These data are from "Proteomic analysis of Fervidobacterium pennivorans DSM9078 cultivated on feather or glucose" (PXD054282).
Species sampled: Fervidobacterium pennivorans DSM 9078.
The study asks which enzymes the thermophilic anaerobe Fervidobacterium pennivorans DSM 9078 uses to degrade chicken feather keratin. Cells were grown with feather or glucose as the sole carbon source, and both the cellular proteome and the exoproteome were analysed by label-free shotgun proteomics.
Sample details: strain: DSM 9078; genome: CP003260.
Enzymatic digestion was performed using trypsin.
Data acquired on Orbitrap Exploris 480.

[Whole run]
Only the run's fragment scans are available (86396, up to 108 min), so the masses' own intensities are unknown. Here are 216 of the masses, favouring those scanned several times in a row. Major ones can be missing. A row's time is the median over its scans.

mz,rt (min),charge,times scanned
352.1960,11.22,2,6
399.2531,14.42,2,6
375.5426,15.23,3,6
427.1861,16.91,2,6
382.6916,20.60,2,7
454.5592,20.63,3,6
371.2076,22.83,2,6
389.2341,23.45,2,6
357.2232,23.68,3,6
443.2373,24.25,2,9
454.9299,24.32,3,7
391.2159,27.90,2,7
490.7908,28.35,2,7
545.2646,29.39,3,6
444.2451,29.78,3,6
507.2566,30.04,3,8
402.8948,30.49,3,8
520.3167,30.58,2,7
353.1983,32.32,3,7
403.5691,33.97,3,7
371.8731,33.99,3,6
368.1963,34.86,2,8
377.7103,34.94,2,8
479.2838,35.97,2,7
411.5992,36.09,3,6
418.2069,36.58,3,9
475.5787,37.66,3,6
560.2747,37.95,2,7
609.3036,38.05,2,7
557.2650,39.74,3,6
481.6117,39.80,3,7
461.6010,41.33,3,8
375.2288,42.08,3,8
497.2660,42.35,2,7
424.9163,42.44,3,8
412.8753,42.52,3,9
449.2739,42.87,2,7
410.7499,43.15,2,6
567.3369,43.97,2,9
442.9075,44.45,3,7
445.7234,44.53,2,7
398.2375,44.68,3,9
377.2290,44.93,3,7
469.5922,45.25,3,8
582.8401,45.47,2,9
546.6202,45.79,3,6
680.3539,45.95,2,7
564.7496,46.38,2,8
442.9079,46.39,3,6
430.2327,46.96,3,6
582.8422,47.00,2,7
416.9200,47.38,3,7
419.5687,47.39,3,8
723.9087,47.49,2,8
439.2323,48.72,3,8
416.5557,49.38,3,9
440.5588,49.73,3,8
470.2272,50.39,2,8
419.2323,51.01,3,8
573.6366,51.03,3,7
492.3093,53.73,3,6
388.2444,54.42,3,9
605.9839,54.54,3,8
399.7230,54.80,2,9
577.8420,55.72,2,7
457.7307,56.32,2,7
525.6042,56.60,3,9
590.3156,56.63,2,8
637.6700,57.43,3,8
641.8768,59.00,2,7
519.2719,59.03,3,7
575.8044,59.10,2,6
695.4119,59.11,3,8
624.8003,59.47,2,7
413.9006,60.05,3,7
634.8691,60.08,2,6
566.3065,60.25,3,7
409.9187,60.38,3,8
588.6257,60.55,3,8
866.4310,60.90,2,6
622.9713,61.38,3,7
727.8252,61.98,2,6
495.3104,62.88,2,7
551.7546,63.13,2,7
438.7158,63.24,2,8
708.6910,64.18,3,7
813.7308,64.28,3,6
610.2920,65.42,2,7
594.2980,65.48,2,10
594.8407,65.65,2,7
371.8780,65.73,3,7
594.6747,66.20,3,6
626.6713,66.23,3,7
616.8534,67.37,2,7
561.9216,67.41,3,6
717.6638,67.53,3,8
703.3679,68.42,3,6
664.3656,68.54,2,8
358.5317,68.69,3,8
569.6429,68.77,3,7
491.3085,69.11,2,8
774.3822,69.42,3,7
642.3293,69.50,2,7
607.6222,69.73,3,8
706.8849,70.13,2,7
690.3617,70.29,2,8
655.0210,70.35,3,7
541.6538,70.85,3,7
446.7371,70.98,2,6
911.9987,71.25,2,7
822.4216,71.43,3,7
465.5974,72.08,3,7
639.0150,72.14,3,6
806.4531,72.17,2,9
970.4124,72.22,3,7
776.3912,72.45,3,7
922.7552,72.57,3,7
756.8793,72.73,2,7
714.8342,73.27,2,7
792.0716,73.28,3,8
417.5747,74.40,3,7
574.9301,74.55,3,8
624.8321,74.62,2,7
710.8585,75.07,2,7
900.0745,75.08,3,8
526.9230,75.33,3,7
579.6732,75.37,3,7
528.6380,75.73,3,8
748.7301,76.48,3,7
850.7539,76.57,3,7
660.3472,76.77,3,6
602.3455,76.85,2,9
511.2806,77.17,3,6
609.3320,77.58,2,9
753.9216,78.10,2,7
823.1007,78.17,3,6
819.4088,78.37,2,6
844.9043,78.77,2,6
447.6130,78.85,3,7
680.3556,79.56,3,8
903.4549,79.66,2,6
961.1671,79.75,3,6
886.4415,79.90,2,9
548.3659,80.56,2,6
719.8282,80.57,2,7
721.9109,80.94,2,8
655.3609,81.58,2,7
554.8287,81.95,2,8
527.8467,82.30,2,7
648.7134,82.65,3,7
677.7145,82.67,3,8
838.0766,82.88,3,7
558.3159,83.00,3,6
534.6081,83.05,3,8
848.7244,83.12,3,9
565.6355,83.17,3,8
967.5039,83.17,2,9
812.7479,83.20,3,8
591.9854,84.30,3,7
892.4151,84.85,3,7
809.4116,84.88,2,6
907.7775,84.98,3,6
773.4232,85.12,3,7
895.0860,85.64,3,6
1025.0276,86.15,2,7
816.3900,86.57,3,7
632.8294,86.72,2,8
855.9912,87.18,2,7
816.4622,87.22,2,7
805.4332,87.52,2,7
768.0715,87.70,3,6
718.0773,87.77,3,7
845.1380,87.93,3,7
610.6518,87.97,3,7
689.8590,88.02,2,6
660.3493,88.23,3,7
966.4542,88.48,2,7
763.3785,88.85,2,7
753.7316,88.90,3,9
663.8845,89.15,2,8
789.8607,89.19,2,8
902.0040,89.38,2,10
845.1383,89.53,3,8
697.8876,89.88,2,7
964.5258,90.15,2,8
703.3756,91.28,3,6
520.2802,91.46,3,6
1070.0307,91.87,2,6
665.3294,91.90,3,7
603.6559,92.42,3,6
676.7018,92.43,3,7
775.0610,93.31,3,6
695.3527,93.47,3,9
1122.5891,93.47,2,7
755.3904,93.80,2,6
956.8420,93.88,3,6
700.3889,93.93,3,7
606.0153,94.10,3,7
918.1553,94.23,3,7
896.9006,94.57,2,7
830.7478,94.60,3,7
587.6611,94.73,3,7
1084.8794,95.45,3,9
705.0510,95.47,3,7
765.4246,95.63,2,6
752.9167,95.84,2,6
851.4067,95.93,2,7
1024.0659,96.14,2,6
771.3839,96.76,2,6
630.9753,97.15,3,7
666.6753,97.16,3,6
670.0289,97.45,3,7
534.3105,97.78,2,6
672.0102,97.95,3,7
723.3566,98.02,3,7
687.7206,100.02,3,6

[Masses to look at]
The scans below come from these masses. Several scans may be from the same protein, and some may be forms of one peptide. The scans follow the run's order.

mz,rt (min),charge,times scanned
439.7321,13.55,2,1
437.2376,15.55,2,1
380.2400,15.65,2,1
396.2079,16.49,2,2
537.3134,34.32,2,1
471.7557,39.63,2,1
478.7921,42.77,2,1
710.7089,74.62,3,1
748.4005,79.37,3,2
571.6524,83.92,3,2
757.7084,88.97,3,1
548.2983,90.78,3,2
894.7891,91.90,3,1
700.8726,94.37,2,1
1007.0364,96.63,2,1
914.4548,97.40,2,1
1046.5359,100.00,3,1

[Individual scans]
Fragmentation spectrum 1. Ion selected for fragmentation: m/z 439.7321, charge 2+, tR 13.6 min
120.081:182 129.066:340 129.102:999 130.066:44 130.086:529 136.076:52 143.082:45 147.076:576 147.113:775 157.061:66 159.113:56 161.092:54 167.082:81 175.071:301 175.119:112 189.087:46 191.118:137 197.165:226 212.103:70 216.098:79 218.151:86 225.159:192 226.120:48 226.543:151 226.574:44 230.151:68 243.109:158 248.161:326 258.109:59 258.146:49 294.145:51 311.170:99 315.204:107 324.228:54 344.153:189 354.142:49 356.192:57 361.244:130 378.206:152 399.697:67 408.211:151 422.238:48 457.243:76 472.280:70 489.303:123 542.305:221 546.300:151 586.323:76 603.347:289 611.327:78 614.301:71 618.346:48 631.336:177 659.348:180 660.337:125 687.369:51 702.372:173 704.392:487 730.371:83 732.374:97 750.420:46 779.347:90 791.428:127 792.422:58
Shortlist:
#1 SSTNQITK	confident, 99%
Source protein: Uncharacterized protein (Ferpe_1032, H9UC97)
Peak identities: 129.10: y1-H2O, 130.09: y1-NH3, 147.08: a2, 147.11: y1, 157.06: b2-H2O, 161.09: ST-CO internal, 175.07: b2, 189.09: ST internal, 216.10: TN internal, 230.15: y2-H2O, 243.11: NQ internal, 248.16: y2, 258.11: b3-H2O, 356.19: NQI internal, 361.24: y3, 457.24: TNQI internal, 472.28: y4-NH3, 489.30: y4, 586.32: y5-NH3, 603.35: y5, 687.37: y6-NH3, 704.39: y6, 791.43: y7

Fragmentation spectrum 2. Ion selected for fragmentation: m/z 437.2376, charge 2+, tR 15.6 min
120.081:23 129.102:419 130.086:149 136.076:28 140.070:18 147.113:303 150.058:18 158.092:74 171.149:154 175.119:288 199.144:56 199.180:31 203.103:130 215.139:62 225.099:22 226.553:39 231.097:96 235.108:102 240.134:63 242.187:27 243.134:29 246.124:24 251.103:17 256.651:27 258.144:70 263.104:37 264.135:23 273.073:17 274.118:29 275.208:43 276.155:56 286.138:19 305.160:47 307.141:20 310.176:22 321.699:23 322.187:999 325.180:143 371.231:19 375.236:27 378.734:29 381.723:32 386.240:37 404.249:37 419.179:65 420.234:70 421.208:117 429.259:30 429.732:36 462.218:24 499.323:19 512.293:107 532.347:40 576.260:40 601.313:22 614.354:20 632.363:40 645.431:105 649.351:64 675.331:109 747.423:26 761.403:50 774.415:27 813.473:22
Shortlist:
#1 VVVNGEEK	confident, 99%
Source protein: Uncharacterized protein (Ferpe_1032, H9UC97)
Peak identities: 129.10: y1-H2O, 130.09: y1-NH3, 147.11: y1, 171.15: a2, 199.14: b2, 258.14: y2-H2O, 276.16: y2, 462.22: y4, 576.26: y5, 675.33: y6

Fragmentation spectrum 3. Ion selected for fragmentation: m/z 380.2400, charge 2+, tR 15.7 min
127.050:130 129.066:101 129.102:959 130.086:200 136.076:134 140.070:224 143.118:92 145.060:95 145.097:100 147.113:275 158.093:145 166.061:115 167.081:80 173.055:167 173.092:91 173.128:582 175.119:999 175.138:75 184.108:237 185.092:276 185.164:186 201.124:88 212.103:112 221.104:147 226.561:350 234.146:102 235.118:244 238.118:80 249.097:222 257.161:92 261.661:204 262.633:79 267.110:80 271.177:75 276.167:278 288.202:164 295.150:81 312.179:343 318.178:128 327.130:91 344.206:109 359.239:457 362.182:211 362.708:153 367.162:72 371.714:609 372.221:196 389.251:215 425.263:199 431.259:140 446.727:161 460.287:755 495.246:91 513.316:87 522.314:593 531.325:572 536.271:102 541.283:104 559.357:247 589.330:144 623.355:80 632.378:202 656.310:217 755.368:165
Shortlist:
#1 SLKINGK	possible, 60%
Source protein: Uncharacterized protein (Ferpe_1032, H9UC97), if the peptide is right
Peak identities: 129.10: y1-H2O, 130.09: y1-NH3, 147.11: y1, 173.13: a2, 201.12: b2, 318.18: y3, 431.26: y4, 559.36: y5
Likely co-fragmented peptide: QTATAIR (2+, m/z 380.72): 175.12: y1, 288.20: y2, 359.24: y3, 460.29: y4, 531.33: y5, 632.38: y6

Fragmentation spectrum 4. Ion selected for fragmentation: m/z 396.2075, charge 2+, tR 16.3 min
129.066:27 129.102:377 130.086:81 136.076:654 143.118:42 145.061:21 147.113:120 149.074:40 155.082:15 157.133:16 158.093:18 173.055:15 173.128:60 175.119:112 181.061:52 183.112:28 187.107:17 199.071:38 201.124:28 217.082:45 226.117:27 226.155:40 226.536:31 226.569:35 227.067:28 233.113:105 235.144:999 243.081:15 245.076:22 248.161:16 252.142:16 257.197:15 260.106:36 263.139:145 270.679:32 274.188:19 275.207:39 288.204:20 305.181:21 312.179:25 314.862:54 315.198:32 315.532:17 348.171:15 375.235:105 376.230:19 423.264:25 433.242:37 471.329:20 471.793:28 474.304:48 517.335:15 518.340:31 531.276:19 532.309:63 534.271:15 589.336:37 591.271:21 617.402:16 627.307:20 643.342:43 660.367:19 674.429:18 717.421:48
Shortlist:
#1 MQVGAGTK	probable, 90%
Source protein: Uncharacterized protein (Ferpe_1531, H9UDK6)
Peak identities: 129.10: y1-H2O, 130.09: y1-NH3, 147.11: y1, 243.08: b2-NH3, 248.16: y2, 260.11: b2, 305.18: y3, 433.24: y5, 532.31: y6, 643.34: y7-NH3, 660.37: y7

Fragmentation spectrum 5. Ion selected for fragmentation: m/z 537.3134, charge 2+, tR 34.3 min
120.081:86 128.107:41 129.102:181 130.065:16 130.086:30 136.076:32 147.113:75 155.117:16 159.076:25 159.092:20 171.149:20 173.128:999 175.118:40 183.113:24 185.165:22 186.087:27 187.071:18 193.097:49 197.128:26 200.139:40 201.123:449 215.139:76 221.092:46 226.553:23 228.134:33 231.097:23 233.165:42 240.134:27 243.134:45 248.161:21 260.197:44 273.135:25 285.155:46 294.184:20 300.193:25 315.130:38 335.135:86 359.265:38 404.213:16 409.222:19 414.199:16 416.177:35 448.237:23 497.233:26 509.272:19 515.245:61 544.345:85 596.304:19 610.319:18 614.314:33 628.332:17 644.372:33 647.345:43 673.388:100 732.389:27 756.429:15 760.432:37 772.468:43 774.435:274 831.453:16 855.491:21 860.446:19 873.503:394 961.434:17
Shortlist:
#1 TVVTEGQVLK	confident, 99%
Source protein: Uncharacterized protein (Ferpe_1032, H9UC97)
Peak identities: 129.10: y1-H2O, 130.09: y1-NH3, 147.11: y1, 159.08: EG-CO internal, 173.13: a2, 183.11: b2-H2O, 186.09: GQ internal, 187.07: EG internal, 200.14: QV-CO internal, 201.12: b2, 228.13: QV internal, 231.10: TE internal, 260.20: y2, 285.16: GQV internal, 300.19: b3, 315.13: EGQ internal, 359.27: y3, 414.20: EGQV internal, 416.18: TEGQ internal, 544.35: y5, 673.39: y6, 756.43: y7-H2O, 774.44: y7, 855.49: y8-H2O, 873.50: y8

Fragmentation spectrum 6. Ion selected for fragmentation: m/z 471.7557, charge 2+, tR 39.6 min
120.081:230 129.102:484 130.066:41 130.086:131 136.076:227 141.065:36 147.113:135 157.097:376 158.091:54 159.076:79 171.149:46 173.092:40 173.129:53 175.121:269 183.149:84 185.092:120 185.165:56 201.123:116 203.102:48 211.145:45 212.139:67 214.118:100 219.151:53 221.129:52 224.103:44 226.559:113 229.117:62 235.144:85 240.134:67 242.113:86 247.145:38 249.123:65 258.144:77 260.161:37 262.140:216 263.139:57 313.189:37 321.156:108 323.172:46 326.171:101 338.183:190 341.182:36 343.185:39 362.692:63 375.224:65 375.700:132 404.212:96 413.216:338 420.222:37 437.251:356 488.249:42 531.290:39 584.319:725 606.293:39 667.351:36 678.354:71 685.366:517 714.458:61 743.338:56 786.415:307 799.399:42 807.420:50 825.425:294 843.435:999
Shortlist:
#1 VGTTFVYR	confident, 99%
Source protein: Uncharacterized protein (Ferpe_1531, H9UDK6)
Peak identities: 120.08: imm. F, 129.10: a2, 136.08: imm. Y, 141.07: GT-H2O internal, 157.10: b2, 158.09: y1-NH3, 159.08: GT internal, 175.12: y1, 185.09: TT-H2O internal, 203.10: TT internal, 219.15: FV-CO internal, 221.13: TF-CO internal, 235.14: VY-CO internal, 240.13: b3-H2O, 247.15: FV internal, 249.12: TF internal, 258.14: b3, 263.14: VY internal, 321.16: y2-NH3, 338.18: y2, 341.18: b4-H2O, 343.19: y5(2+), 413.22: y7-H2O(2+), 420.22: y3-NH3, 437.25: y3, 488.25: b5-H2O, 584.32: y4, 667.35: y5-H2O, 685.37: y5, 786.42: y6, 825.43: y7-H2O, 843.44: y7

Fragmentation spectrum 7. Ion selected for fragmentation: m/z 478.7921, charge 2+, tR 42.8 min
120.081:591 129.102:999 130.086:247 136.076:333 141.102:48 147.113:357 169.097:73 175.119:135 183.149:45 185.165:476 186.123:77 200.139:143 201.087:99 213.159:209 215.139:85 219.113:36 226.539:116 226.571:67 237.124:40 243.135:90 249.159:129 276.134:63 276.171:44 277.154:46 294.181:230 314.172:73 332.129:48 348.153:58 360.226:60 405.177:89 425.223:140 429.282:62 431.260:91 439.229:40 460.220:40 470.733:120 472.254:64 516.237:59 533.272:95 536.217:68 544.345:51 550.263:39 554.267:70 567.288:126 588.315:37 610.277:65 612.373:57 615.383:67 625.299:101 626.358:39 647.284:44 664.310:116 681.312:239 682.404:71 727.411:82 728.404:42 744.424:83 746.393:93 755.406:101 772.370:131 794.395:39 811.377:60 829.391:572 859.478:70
Shortlist:
#1 VLEAIAKVN	probable, 90%
Source protein: Uncharacterized protein (Ferpe_1032, H9UC97)
Peak identities: 185.17: a2, 213.16: b2, 360.23: y3, 431.26: y4, 544.35: y5, 615.38: y6, 744.42: y7
Likely co-fragmented peptide: KGFAEMFK (2+, m/z 479.25): 147.11: y1, 186.12: b2, 294.18: y2, 425.22: y3, 533.27: b5, 554.27: y4, 625.30: y5, 664.31: b6, 772.37: y6, 811.38: b7, 829.39: y7

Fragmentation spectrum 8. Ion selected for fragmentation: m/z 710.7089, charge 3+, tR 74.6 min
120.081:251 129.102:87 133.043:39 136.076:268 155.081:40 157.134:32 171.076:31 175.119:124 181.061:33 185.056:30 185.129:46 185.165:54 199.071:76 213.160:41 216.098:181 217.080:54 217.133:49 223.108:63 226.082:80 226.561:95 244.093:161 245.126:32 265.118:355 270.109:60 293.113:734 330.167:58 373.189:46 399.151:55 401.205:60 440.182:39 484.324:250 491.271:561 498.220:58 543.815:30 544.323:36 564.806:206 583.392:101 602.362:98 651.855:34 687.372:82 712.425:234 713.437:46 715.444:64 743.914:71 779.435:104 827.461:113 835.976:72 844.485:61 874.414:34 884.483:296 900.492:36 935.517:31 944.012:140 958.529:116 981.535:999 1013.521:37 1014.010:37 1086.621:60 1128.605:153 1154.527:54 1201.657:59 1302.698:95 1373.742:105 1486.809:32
Shortlist:
#1 NESELALATDKNEISNILR	confident, 99%
Source protein: Uncharacterized protein (Ferpe_1032, H9UC97)
Peak identities: 175.12: y1, 216.10: a2, 226.08: b2-H2O, 244.09: b2, 330.17: SEL internal, 401.21: SELA internal, 543.82: y9(2+), 602.36: y5, 651.86: y11(2+), 687.37: y12(2+), 715.44: y6, 743.91: y13(2+), 779.44: y14(2+), 827.46: y7-NH3, 835.98: y15(2+), 844.49: y7, 900.49: y16(2+), 944.01: y17(2+), 958.53: y8, 1086.62: y9, 1201.66: y10, 1302.70: y11, 1373.74: y12, 1486.81: y13

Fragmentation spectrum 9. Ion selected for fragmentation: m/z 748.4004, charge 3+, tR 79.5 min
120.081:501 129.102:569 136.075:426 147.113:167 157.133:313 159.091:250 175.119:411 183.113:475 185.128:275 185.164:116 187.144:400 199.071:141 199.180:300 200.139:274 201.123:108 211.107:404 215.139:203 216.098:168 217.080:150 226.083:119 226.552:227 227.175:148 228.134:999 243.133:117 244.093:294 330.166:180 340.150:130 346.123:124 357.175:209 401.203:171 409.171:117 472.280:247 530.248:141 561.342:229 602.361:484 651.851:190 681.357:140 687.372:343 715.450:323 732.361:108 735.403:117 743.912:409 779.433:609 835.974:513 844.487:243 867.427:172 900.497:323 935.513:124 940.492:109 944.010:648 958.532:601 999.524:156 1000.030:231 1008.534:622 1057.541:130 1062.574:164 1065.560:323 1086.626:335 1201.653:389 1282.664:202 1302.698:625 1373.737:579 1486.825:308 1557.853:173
Against scan 8, this peptide measures about 113.07 Da heavier. Recurring here: that scan's y12, y12(2+), y13, y13(2+), y14(2+), y15(2+), y16(2+) and y17(2+). Moved by the same mass: that scan's b2 to 357.18 (b3 here).
Shortlist:
#1 LNESELALATDKNEISNILR	confident, 99%
Source protein: Uncharacterized protein (Ferpe_1032, H9UC97)
Peak identities: 157.13: LA-CO internal, 175.12: y1, 183.11: IS-H2O internal, 185.13: LA internal, 199.07: ES-H2O internal, 199.18: IL-CO internal, 200.14: a2, 201.12: IS internal, 211.11: b2-NH3, 215.14: EL-CO internal, 216.10: NE-CO internal, 217.08: ES internal, 226.08: NE-H2O internal, 227.18: IL internal, 228.13: b2, 243.13: EL internal, 244.09: NE internal, 330.17: SEL internal, 340.15: b3-NH3, 346.12: ESE internal, 357.18: b3, 401.20: SELA internal, 602.36: y5, 651.85: y11(2+), 687.37: y12(2+), 715.45: y6, 735.40: y13-NH3(2+), 743.91: y13(2+), 779.43: y14(2+), 835.97: y15(2+), 844.49: y7, 900.50: y16(2+), 944.01: y17(2+), 958.53: y8, 999.52: y18-H2O(2+), 1000.03: y18-H2O(2+) M+1, 1008.53: y18(2+), 1065.56: y19(2+), 1086.63: y9, 1201.65: y10, 1302.70: y11, 1373.74: y12, 1486.83: y13, 1557.85: y14

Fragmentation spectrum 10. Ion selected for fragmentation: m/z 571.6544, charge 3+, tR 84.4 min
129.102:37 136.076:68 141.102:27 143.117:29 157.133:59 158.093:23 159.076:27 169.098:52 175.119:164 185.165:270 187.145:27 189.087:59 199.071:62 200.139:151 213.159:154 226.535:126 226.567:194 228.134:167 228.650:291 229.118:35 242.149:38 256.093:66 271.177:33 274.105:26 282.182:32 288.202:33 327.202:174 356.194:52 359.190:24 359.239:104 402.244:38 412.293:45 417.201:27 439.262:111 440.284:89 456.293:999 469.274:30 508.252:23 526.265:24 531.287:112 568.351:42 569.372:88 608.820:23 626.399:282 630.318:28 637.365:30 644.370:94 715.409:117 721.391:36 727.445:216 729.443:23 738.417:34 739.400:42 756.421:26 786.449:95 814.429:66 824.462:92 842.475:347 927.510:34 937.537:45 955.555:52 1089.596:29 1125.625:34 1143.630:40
Shortlist:
#1 AIKDLSEGLAAIENLR	confident, 98%
Source protein: Uncharacterized protein (Ferpe_1032, H9UC97)
Peak identities: 157.13: a2, 158.09: y1-NH3, 175.12: y1, 271.18: y2-NH3, 288.20: y2, 402.24: y3, 531.29: y4, 644.37: y5, 715.41: y6, 739.40: b7-H2O, 786.45: y7, 814.43: b8, 927.51: b9

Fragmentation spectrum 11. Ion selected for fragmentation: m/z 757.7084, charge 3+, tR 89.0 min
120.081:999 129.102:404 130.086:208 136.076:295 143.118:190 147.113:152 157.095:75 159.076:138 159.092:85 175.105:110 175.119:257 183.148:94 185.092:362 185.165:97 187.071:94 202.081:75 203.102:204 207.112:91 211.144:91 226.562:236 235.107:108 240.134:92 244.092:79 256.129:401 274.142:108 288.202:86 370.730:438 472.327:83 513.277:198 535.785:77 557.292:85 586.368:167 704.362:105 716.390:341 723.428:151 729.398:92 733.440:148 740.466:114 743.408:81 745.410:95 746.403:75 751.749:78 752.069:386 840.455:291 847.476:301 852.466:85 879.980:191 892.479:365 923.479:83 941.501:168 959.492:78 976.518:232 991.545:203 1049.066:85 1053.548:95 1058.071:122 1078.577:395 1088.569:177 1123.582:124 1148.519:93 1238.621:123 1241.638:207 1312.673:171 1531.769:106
Shortlist:
#1 GEEKLFNSQDFENFNALLR	confident, 99%
Source protein: Uncharacterized protein (Ferpe_1032, H9UC97)
Peak identities: 120.08: imm. F, 159.08: a2, 175.12: y1, 187.07: b2, 288.20: y2, 472.33: y4, 557.29: b5, 586.37: y5, 704.36: b6, 733.44: y6, 847.48: y7, 959.49: y8-NH3, 976.52: y8, 1123.58: y9, 1148.52: b10, 1238.62: y10

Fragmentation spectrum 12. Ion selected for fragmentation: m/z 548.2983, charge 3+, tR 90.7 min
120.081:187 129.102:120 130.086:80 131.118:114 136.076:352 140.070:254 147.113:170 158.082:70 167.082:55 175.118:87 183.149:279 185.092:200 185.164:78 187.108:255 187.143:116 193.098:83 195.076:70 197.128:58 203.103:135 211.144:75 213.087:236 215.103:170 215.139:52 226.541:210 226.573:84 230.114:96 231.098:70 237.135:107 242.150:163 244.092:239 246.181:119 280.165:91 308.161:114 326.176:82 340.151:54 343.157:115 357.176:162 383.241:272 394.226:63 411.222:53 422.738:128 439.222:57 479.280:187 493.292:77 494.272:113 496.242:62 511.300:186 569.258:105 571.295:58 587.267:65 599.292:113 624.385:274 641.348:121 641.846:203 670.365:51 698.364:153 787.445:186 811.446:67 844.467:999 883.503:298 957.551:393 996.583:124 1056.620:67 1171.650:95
Shortlist:
#1 ETLQDVLGYIQHVK	confident, 99%
Source protein: Uncharacterized protein (Ferpe_1032, H9UC97)
Peak identities: 129.10: y1-H2O, 130.09: y1-NH3, 136.08: imm. Y, 147.11: y1, 187.11: DV-CO internal, 187.14: TL-CO internal, 197.13: TL-H2O internal, 203.10: a2, 213.09: b2-H2O, 215.10: DV internal, 215.14: TL internal, 231.10: b2, 237.14: HV internal, 242.15: LQ internal, 244.09: QD internal, 246.18: y2, 357.18: LQD internal, 383.24: y3, 394.23: y6(2+), 422.74: y7(2+), 479.28: y8(2+), 493.29: y4-H2O, 494.27: y4-NH3, 511.30: y4, 569.26: b5-H2O, 587.27: b5, 624.39: y5, 641.35: y11-H2O(2+), 641.85: y11-NH3(2+), 787.45: y6, 844.47: y7, 957.55: y8, 1056.62: y9, 1171.65: y10

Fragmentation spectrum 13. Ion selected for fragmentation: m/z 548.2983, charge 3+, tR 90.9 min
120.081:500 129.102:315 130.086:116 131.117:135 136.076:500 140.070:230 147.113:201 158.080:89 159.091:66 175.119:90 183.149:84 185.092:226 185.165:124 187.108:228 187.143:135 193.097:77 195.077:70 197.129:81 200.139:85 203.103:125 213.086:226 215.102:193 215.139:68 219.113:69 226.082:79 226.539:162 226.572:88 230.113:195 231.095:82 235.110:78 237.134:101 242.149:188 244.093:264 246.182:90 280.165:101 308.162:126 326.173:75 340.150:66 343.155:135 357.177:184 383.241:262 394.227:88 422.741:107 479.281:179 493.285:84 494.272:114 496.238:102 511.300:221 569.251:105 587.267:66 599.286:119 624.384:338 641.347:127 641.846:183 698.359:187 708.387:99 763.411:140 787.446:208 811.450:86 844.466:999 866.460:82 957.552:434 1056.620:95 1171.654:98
Same precursor as scan 12 and at about the same time. Shared peaks include that scan's y6, y6(2+), y7, y7(2+), y8, y8(2+), y9 and y10.
Shortlist:
#1 ETLQDVLGYIQHVK	confident, 99%
Source protein: Uncharacterized protein (Ferpe_1032, H9UC97)
Peak identities: 129.10: y1-H2O, 130.09: y1-NH3, 136.08: imm. Y, 147.11: y1, 187.11: DV-CO internal, 187.14: TL-CO internal, 197.13: TL-H2O internal, 203.10: a2, 213.09: b2-H2O, 215.10: DV internal, 215.14: TL internal, 231.10: b2, 237.13: HV internal, 242.15: LQ internal, 244.09: QD internal, 246.18: y2, 326.17: b3-H2O, 357.18: LQD internal, 383.24: y3, 394.23: y6(2+), 422.74: y7(2+), 479.28: y8(2+), 493.29: y4-H2O, 494.27: y4-NH3, 511.30: y4, 569.25: b5-H2O, 587.27: b5, 624.38: y5, 641.35: y11-H2O(2+), 641.85: y11-NH3(2+), 787.45: y6, 844.47: y7, 957.55: y8, 1056.62: y9, 1171.65: y10

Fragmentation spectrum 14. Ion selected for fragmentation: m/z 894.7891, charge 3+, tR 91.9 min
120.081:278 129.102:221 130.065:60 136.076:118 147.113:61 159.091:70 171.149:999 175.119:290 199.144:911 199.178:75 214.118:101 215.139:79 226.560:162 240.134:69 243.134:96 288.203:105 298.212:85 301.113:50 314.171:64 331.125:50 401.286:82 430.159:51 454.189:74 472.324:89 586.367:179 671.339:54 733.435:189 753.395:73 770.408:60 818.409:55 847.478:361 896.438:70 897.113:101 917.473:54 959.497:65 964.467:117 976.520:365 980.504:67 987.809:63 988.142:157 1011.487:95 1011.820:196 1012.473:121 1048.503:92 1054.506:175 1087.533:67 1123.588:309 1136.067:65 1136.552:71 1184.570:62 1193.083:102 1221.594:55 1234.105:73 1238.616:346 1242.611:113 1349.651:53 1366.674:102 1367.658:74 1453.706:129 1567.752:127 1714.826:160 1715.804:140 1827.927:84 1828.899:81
Compared with scan 11, this peptide measures about 411.24 Da heavier. The peaks in common include that scan's y2, y4, y5, y6, y7, y8, y9 and y10.
Shortlist:
#1 VVVNGEEKLFNSQDFENFNALLR	confident, 99%
Source protein: Uncharacterized protein (Ferpe_1032, H9UC97)
Peak identities: 120.08: imm. F, 171.15: a2, 175.12: y1, 199.14: b2, 214.12: VN internal, 288.20: y2, 298.21: b3, 301.11: NGE internal, 331.13: SQD internal, 401.29: y3, 430.16: NGEE internal, 472.32: y4, 586.37: y5, 733.44: y6, 847.48: y7, 959.50: y8-NH3, 976.52: y8, 1123.59: y9, 1184.57: y20-NH3(2+), 1193.08: y20(2+), 1221.59: y10-NH3, 1234.11: y21-NH3(2+), 1238.62: y10, 1242.61: y21(2+), 1349.65: y11-NH3, 1366.67: y11, 1453.71: y12, 1567.75: y13, 1714.83: y14

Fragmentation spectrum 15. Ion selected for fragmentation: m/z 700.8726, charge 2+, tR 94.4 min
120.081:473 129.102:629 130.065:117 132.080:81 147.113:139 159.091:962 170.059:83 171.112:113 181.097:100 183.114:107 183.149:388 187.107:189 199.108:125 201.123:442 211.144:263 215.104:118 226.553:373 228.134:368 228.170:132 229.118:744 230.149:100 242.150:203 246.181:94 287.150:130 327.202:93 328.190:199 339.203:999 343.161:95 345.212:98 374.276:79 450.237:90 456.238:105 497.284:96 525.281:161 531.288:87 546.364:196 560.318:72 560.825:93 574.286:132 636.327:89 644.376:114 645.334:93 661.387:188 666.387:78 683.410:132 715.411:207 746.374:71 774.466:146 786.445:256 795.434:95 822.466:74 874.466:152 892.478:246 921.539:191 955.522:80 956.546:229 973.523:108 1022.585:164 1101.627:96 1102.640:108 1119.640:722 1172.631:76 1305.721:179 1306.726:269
Compared with scan 10, this peptide measures about 312.21 Da lighter. Shared peaks include that scan's y4, y5, y6 and y7.
Shortlist:
#1 DLSEGLAAIENLR	confident, 99%
Source protein: Uncharacterized protein (Ferpe_1032, H9UC97)
Peak identities: 201.12: a2, 229.12: b2, 531.29: y4, 644.38: y5, 715.41: y6, 786.45: y7, 956.55: y9, 1172.63: y11

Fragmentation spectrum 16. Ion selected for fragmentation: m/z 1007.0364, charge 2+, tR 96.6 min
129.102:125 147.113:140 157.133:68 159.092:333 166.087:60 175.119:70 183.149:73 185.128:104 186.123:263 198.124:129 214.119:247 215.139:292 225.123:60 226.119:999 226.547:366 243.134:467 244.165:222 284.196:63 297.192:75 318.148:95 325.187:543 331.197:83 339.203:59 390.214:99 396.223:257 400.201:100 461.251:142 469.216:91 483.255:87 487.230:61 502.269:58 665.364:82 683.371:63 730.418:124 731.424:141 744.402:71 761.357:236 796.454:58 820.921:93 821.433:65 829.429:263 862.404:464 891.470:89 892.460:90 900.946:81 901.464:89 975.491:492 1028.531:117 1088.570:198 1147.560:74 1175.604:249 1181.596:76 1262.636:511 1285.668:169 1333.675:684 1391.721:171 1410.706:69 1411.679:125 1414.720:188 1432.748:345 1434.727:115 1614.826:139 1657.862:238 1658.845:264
Shortlist:
#1 ELLPQVASSIITGNEAGWK	confident, 99%
Source protein: Uncharacterized protein (Ferpe_1032, H9UC97)
Peak identities: 129.10: y1-H2O, 147.11: y1, 159.09: imm. W, 198.12: PQ-CO internal, 215.14: a2, 225.12: b2-H2O, 226.12: PQ internal, 243.13: b2, 325.19: PQV internal, 339.20: LPQ internal, 390.21: y3, 396.22: PQVA internal, 461.25: y4, 483.26: PQVAS internal, 761.36: y7, 820.92: y16-NH3(2+), 821.43: b8-NH3, 829.43: y16(2+), 862.40: y8, 975.49: y9, 1088.57: y10, 1175.60: y11, 1262.64: y12, 1333.68: y13, 1414.72: y14-H2O, 1432.75: y14, 1657.86: y16

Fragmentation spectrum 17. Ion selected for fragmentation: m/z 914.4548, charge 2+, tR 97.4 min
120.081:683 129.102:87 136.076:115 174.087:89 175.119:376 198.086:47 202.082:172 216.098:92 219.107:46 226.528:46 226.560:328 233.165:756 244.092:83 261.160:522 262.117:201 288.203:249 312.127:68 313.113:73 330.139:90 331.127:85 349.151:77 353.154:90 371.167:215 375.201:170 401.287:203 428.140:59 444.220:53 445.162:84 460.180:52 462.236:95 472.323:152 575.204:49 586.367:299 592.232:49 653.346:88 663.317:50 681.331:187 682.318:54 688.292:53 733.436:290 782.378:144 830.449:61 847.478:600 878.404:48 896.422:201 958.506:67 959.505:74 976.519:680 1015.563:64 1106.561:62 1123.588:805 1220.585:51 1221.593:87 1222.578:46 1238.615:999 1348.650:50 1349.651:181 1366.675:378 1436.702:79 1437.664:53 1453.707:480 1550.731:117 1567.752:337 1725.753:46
Relative to scan 11, this peptide measures about 443.21 Da lighter. The peaks in common include scan 11's y2, y4, y5, y6, y7, y8, y9 and y10. Shifted by that mass: scan 11's b6 to 261.16 (b2 here).
Shortlist:
#1 LFNSQDFENFNALLR	confident, 99%
Source protein: Uncharacterized protein (Ferpe_1032, H9UC97)
Peak identities: 120.08: imm. F, 174.09: NS-CO internal, 175.12: y1, 198.09: SQ-H2O internal, 202.08: NS internal, 216.10: SQ internal, 233.17: a2, 244.09: QD internal, 261.16: b2, 262.12: FN internal, 288.20: y2, 312.13: NSQ-H2O internal, 313.11: SQD-H2O internal, 330.14: NSQ internal, 331.13: SQD internal, 349.15: FNS internal, 375.20: b3, 401.29: y3, 444.22: b4-H2O, 462.24: b4, 472.32: y4, 586.37: y5, 688.29: b6-NH3, 733.44: y6, 830.45: y7-NH3, 847.48: y7, 958.51: y8-H2O, 959.51: y8-H2O M+1, 976.52: y8, 1106.56: y9-NH3, 1123.59: y9, 1221.59: y10-NH3, 1238.62: y10, 1349.65: y11-NH3, 1366.68: y11, 1453.71: y12, 1550.73: y13-NH3, 1567.75: y13

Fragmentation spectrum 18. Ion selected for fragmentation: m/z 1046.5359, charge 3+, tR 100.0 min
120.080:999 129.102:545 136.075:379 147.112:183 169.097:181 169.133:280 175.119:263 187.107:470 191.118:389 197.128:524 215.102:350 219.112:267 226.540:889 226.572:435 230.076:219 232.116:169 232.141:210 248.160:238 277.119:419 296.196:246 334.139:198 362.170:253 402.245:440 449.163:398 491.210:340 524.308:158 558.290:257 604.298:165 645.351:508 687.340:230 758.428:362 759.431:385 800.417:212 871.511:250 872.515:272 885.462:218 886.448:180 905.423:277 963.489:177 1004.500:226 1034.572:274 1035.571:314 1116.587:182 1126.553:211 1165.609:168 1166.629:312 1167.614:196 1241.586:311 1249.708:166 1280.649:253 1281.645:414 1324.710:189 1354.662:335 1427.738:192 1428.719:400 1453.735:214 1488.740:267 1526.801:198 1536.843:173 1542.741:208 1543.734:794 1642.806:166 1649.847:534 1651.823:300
Shortlist:
#1 DVFEISDVVENKIPVVLDYYIEYFTK	confident, 99%
Source protein: Uncharacterized protein (Ferpe_1032, H9UC97)
Peak identities: 120.08: imm. F, 129.10: y1-H2O, 136.08: imm. Y, 147.11: y1, 187.11: a2, 215.10: b2, 248.16: y2, 296.20: PVV internal, 362.17: b3, 491.21: b4, 524.31: PVVLD internal, 558.29: y4, 604.30: b5, 687.34: y5, 800.42: y6, 905.42: b8, 963.49: y7, 1004.50: b9, 1126.55: y8, 1166.63: y19(2+), 1241.59: y9, 1281.65: b22-H2O(2+), 1354.66: y10, 1453.74: y11, 1488.74: b13, 1649.85: y13
Likely co-fragmented peptide: AFDDVDFDMYILGWGIGR (2+, m/z 1045.49): 175.12: y1, 219.11: b2, 232.14: y2, 334.14: b3, 402.25: y4, 449.16: b4, 645.35: y6, 758.43: y7, 871.51: y8, 1034.57: y9, 1280.65: y11, 1542.74: y13

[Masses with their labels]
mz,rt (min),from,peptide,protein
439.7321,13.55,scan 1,SSTNQITK,Uncharacterized protein (H9UC97)
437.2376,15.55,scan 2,VVVNGEEK,Uncharacterized protein (H9UC97)
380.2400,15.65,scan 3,SLKINGK (uncertain),"Uncharacterized protein (H9UC97), if the peptide is right"
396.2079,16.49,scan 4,MQVGAGTK,Uncharacterized protein (H9UDK6)
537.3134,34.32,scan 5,TVVTEGQVLK,Uncharacterized protein (H9UC97)
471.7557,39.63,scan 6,VGTTFVYR,Uncharacterized protein (H9UDK6)
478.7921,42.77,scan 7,VLEAIAKVN,Uncharacterized protein (H9UC97)
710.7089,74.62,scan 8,NESELALATDKNEISNILR,Uncharacterized protein (H9UC97)
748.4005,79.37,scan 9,LNESELALATDKNEISNILR,Uncharacterized protein (H9UC97)
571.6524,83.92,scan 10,AIKDLSEGLAAIENLR,Uncharacterized protein (H9UC97)
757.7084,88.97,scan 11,GEEKLFNSQDFENFNALLR,Uncharacterized protein (H9UC97)
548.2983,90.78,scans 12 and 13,ETLQDVLGYIQHVK,Uncharacterized protein (H9UC97)
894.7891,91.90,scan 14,VVVNGEEKLFNSQDFENFNALLR,Uncharacterized protein (H9UC97)
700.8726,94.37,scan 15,DLSEGLAAIENLR,Uncharacterized protein (H9UC97)
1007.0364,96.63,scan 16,ELLPQVASSIITGNEAGWK,Uncharacterized protein (H9UC97)
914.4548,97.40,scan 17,LFNSQDFENFNALLR,Uncharacterized protein (H9UC97)
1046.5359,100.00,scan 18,DVFEISDVVENKIPVVLDYYIEYFTK,Uncharacterized protein (H9UC97)

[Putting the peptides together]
- Scans 1, 2, 5, 7, 8, 9, 10, 11, 12, 13, 14, 15, 16, 17 and 18: 14 peptides of Uncharacterized protein (Ferpe_1032, H9UC97). These scans cover residues 4-36, 77-153 and 163-197 of its 197 residues. Scan 3 may belong here too.
- Scans 4 and 6: 2 peptides of Uncharacterized protein (Ferpe_1531, H9UDK6). These scans cover residues 55-70 of its 352 residues.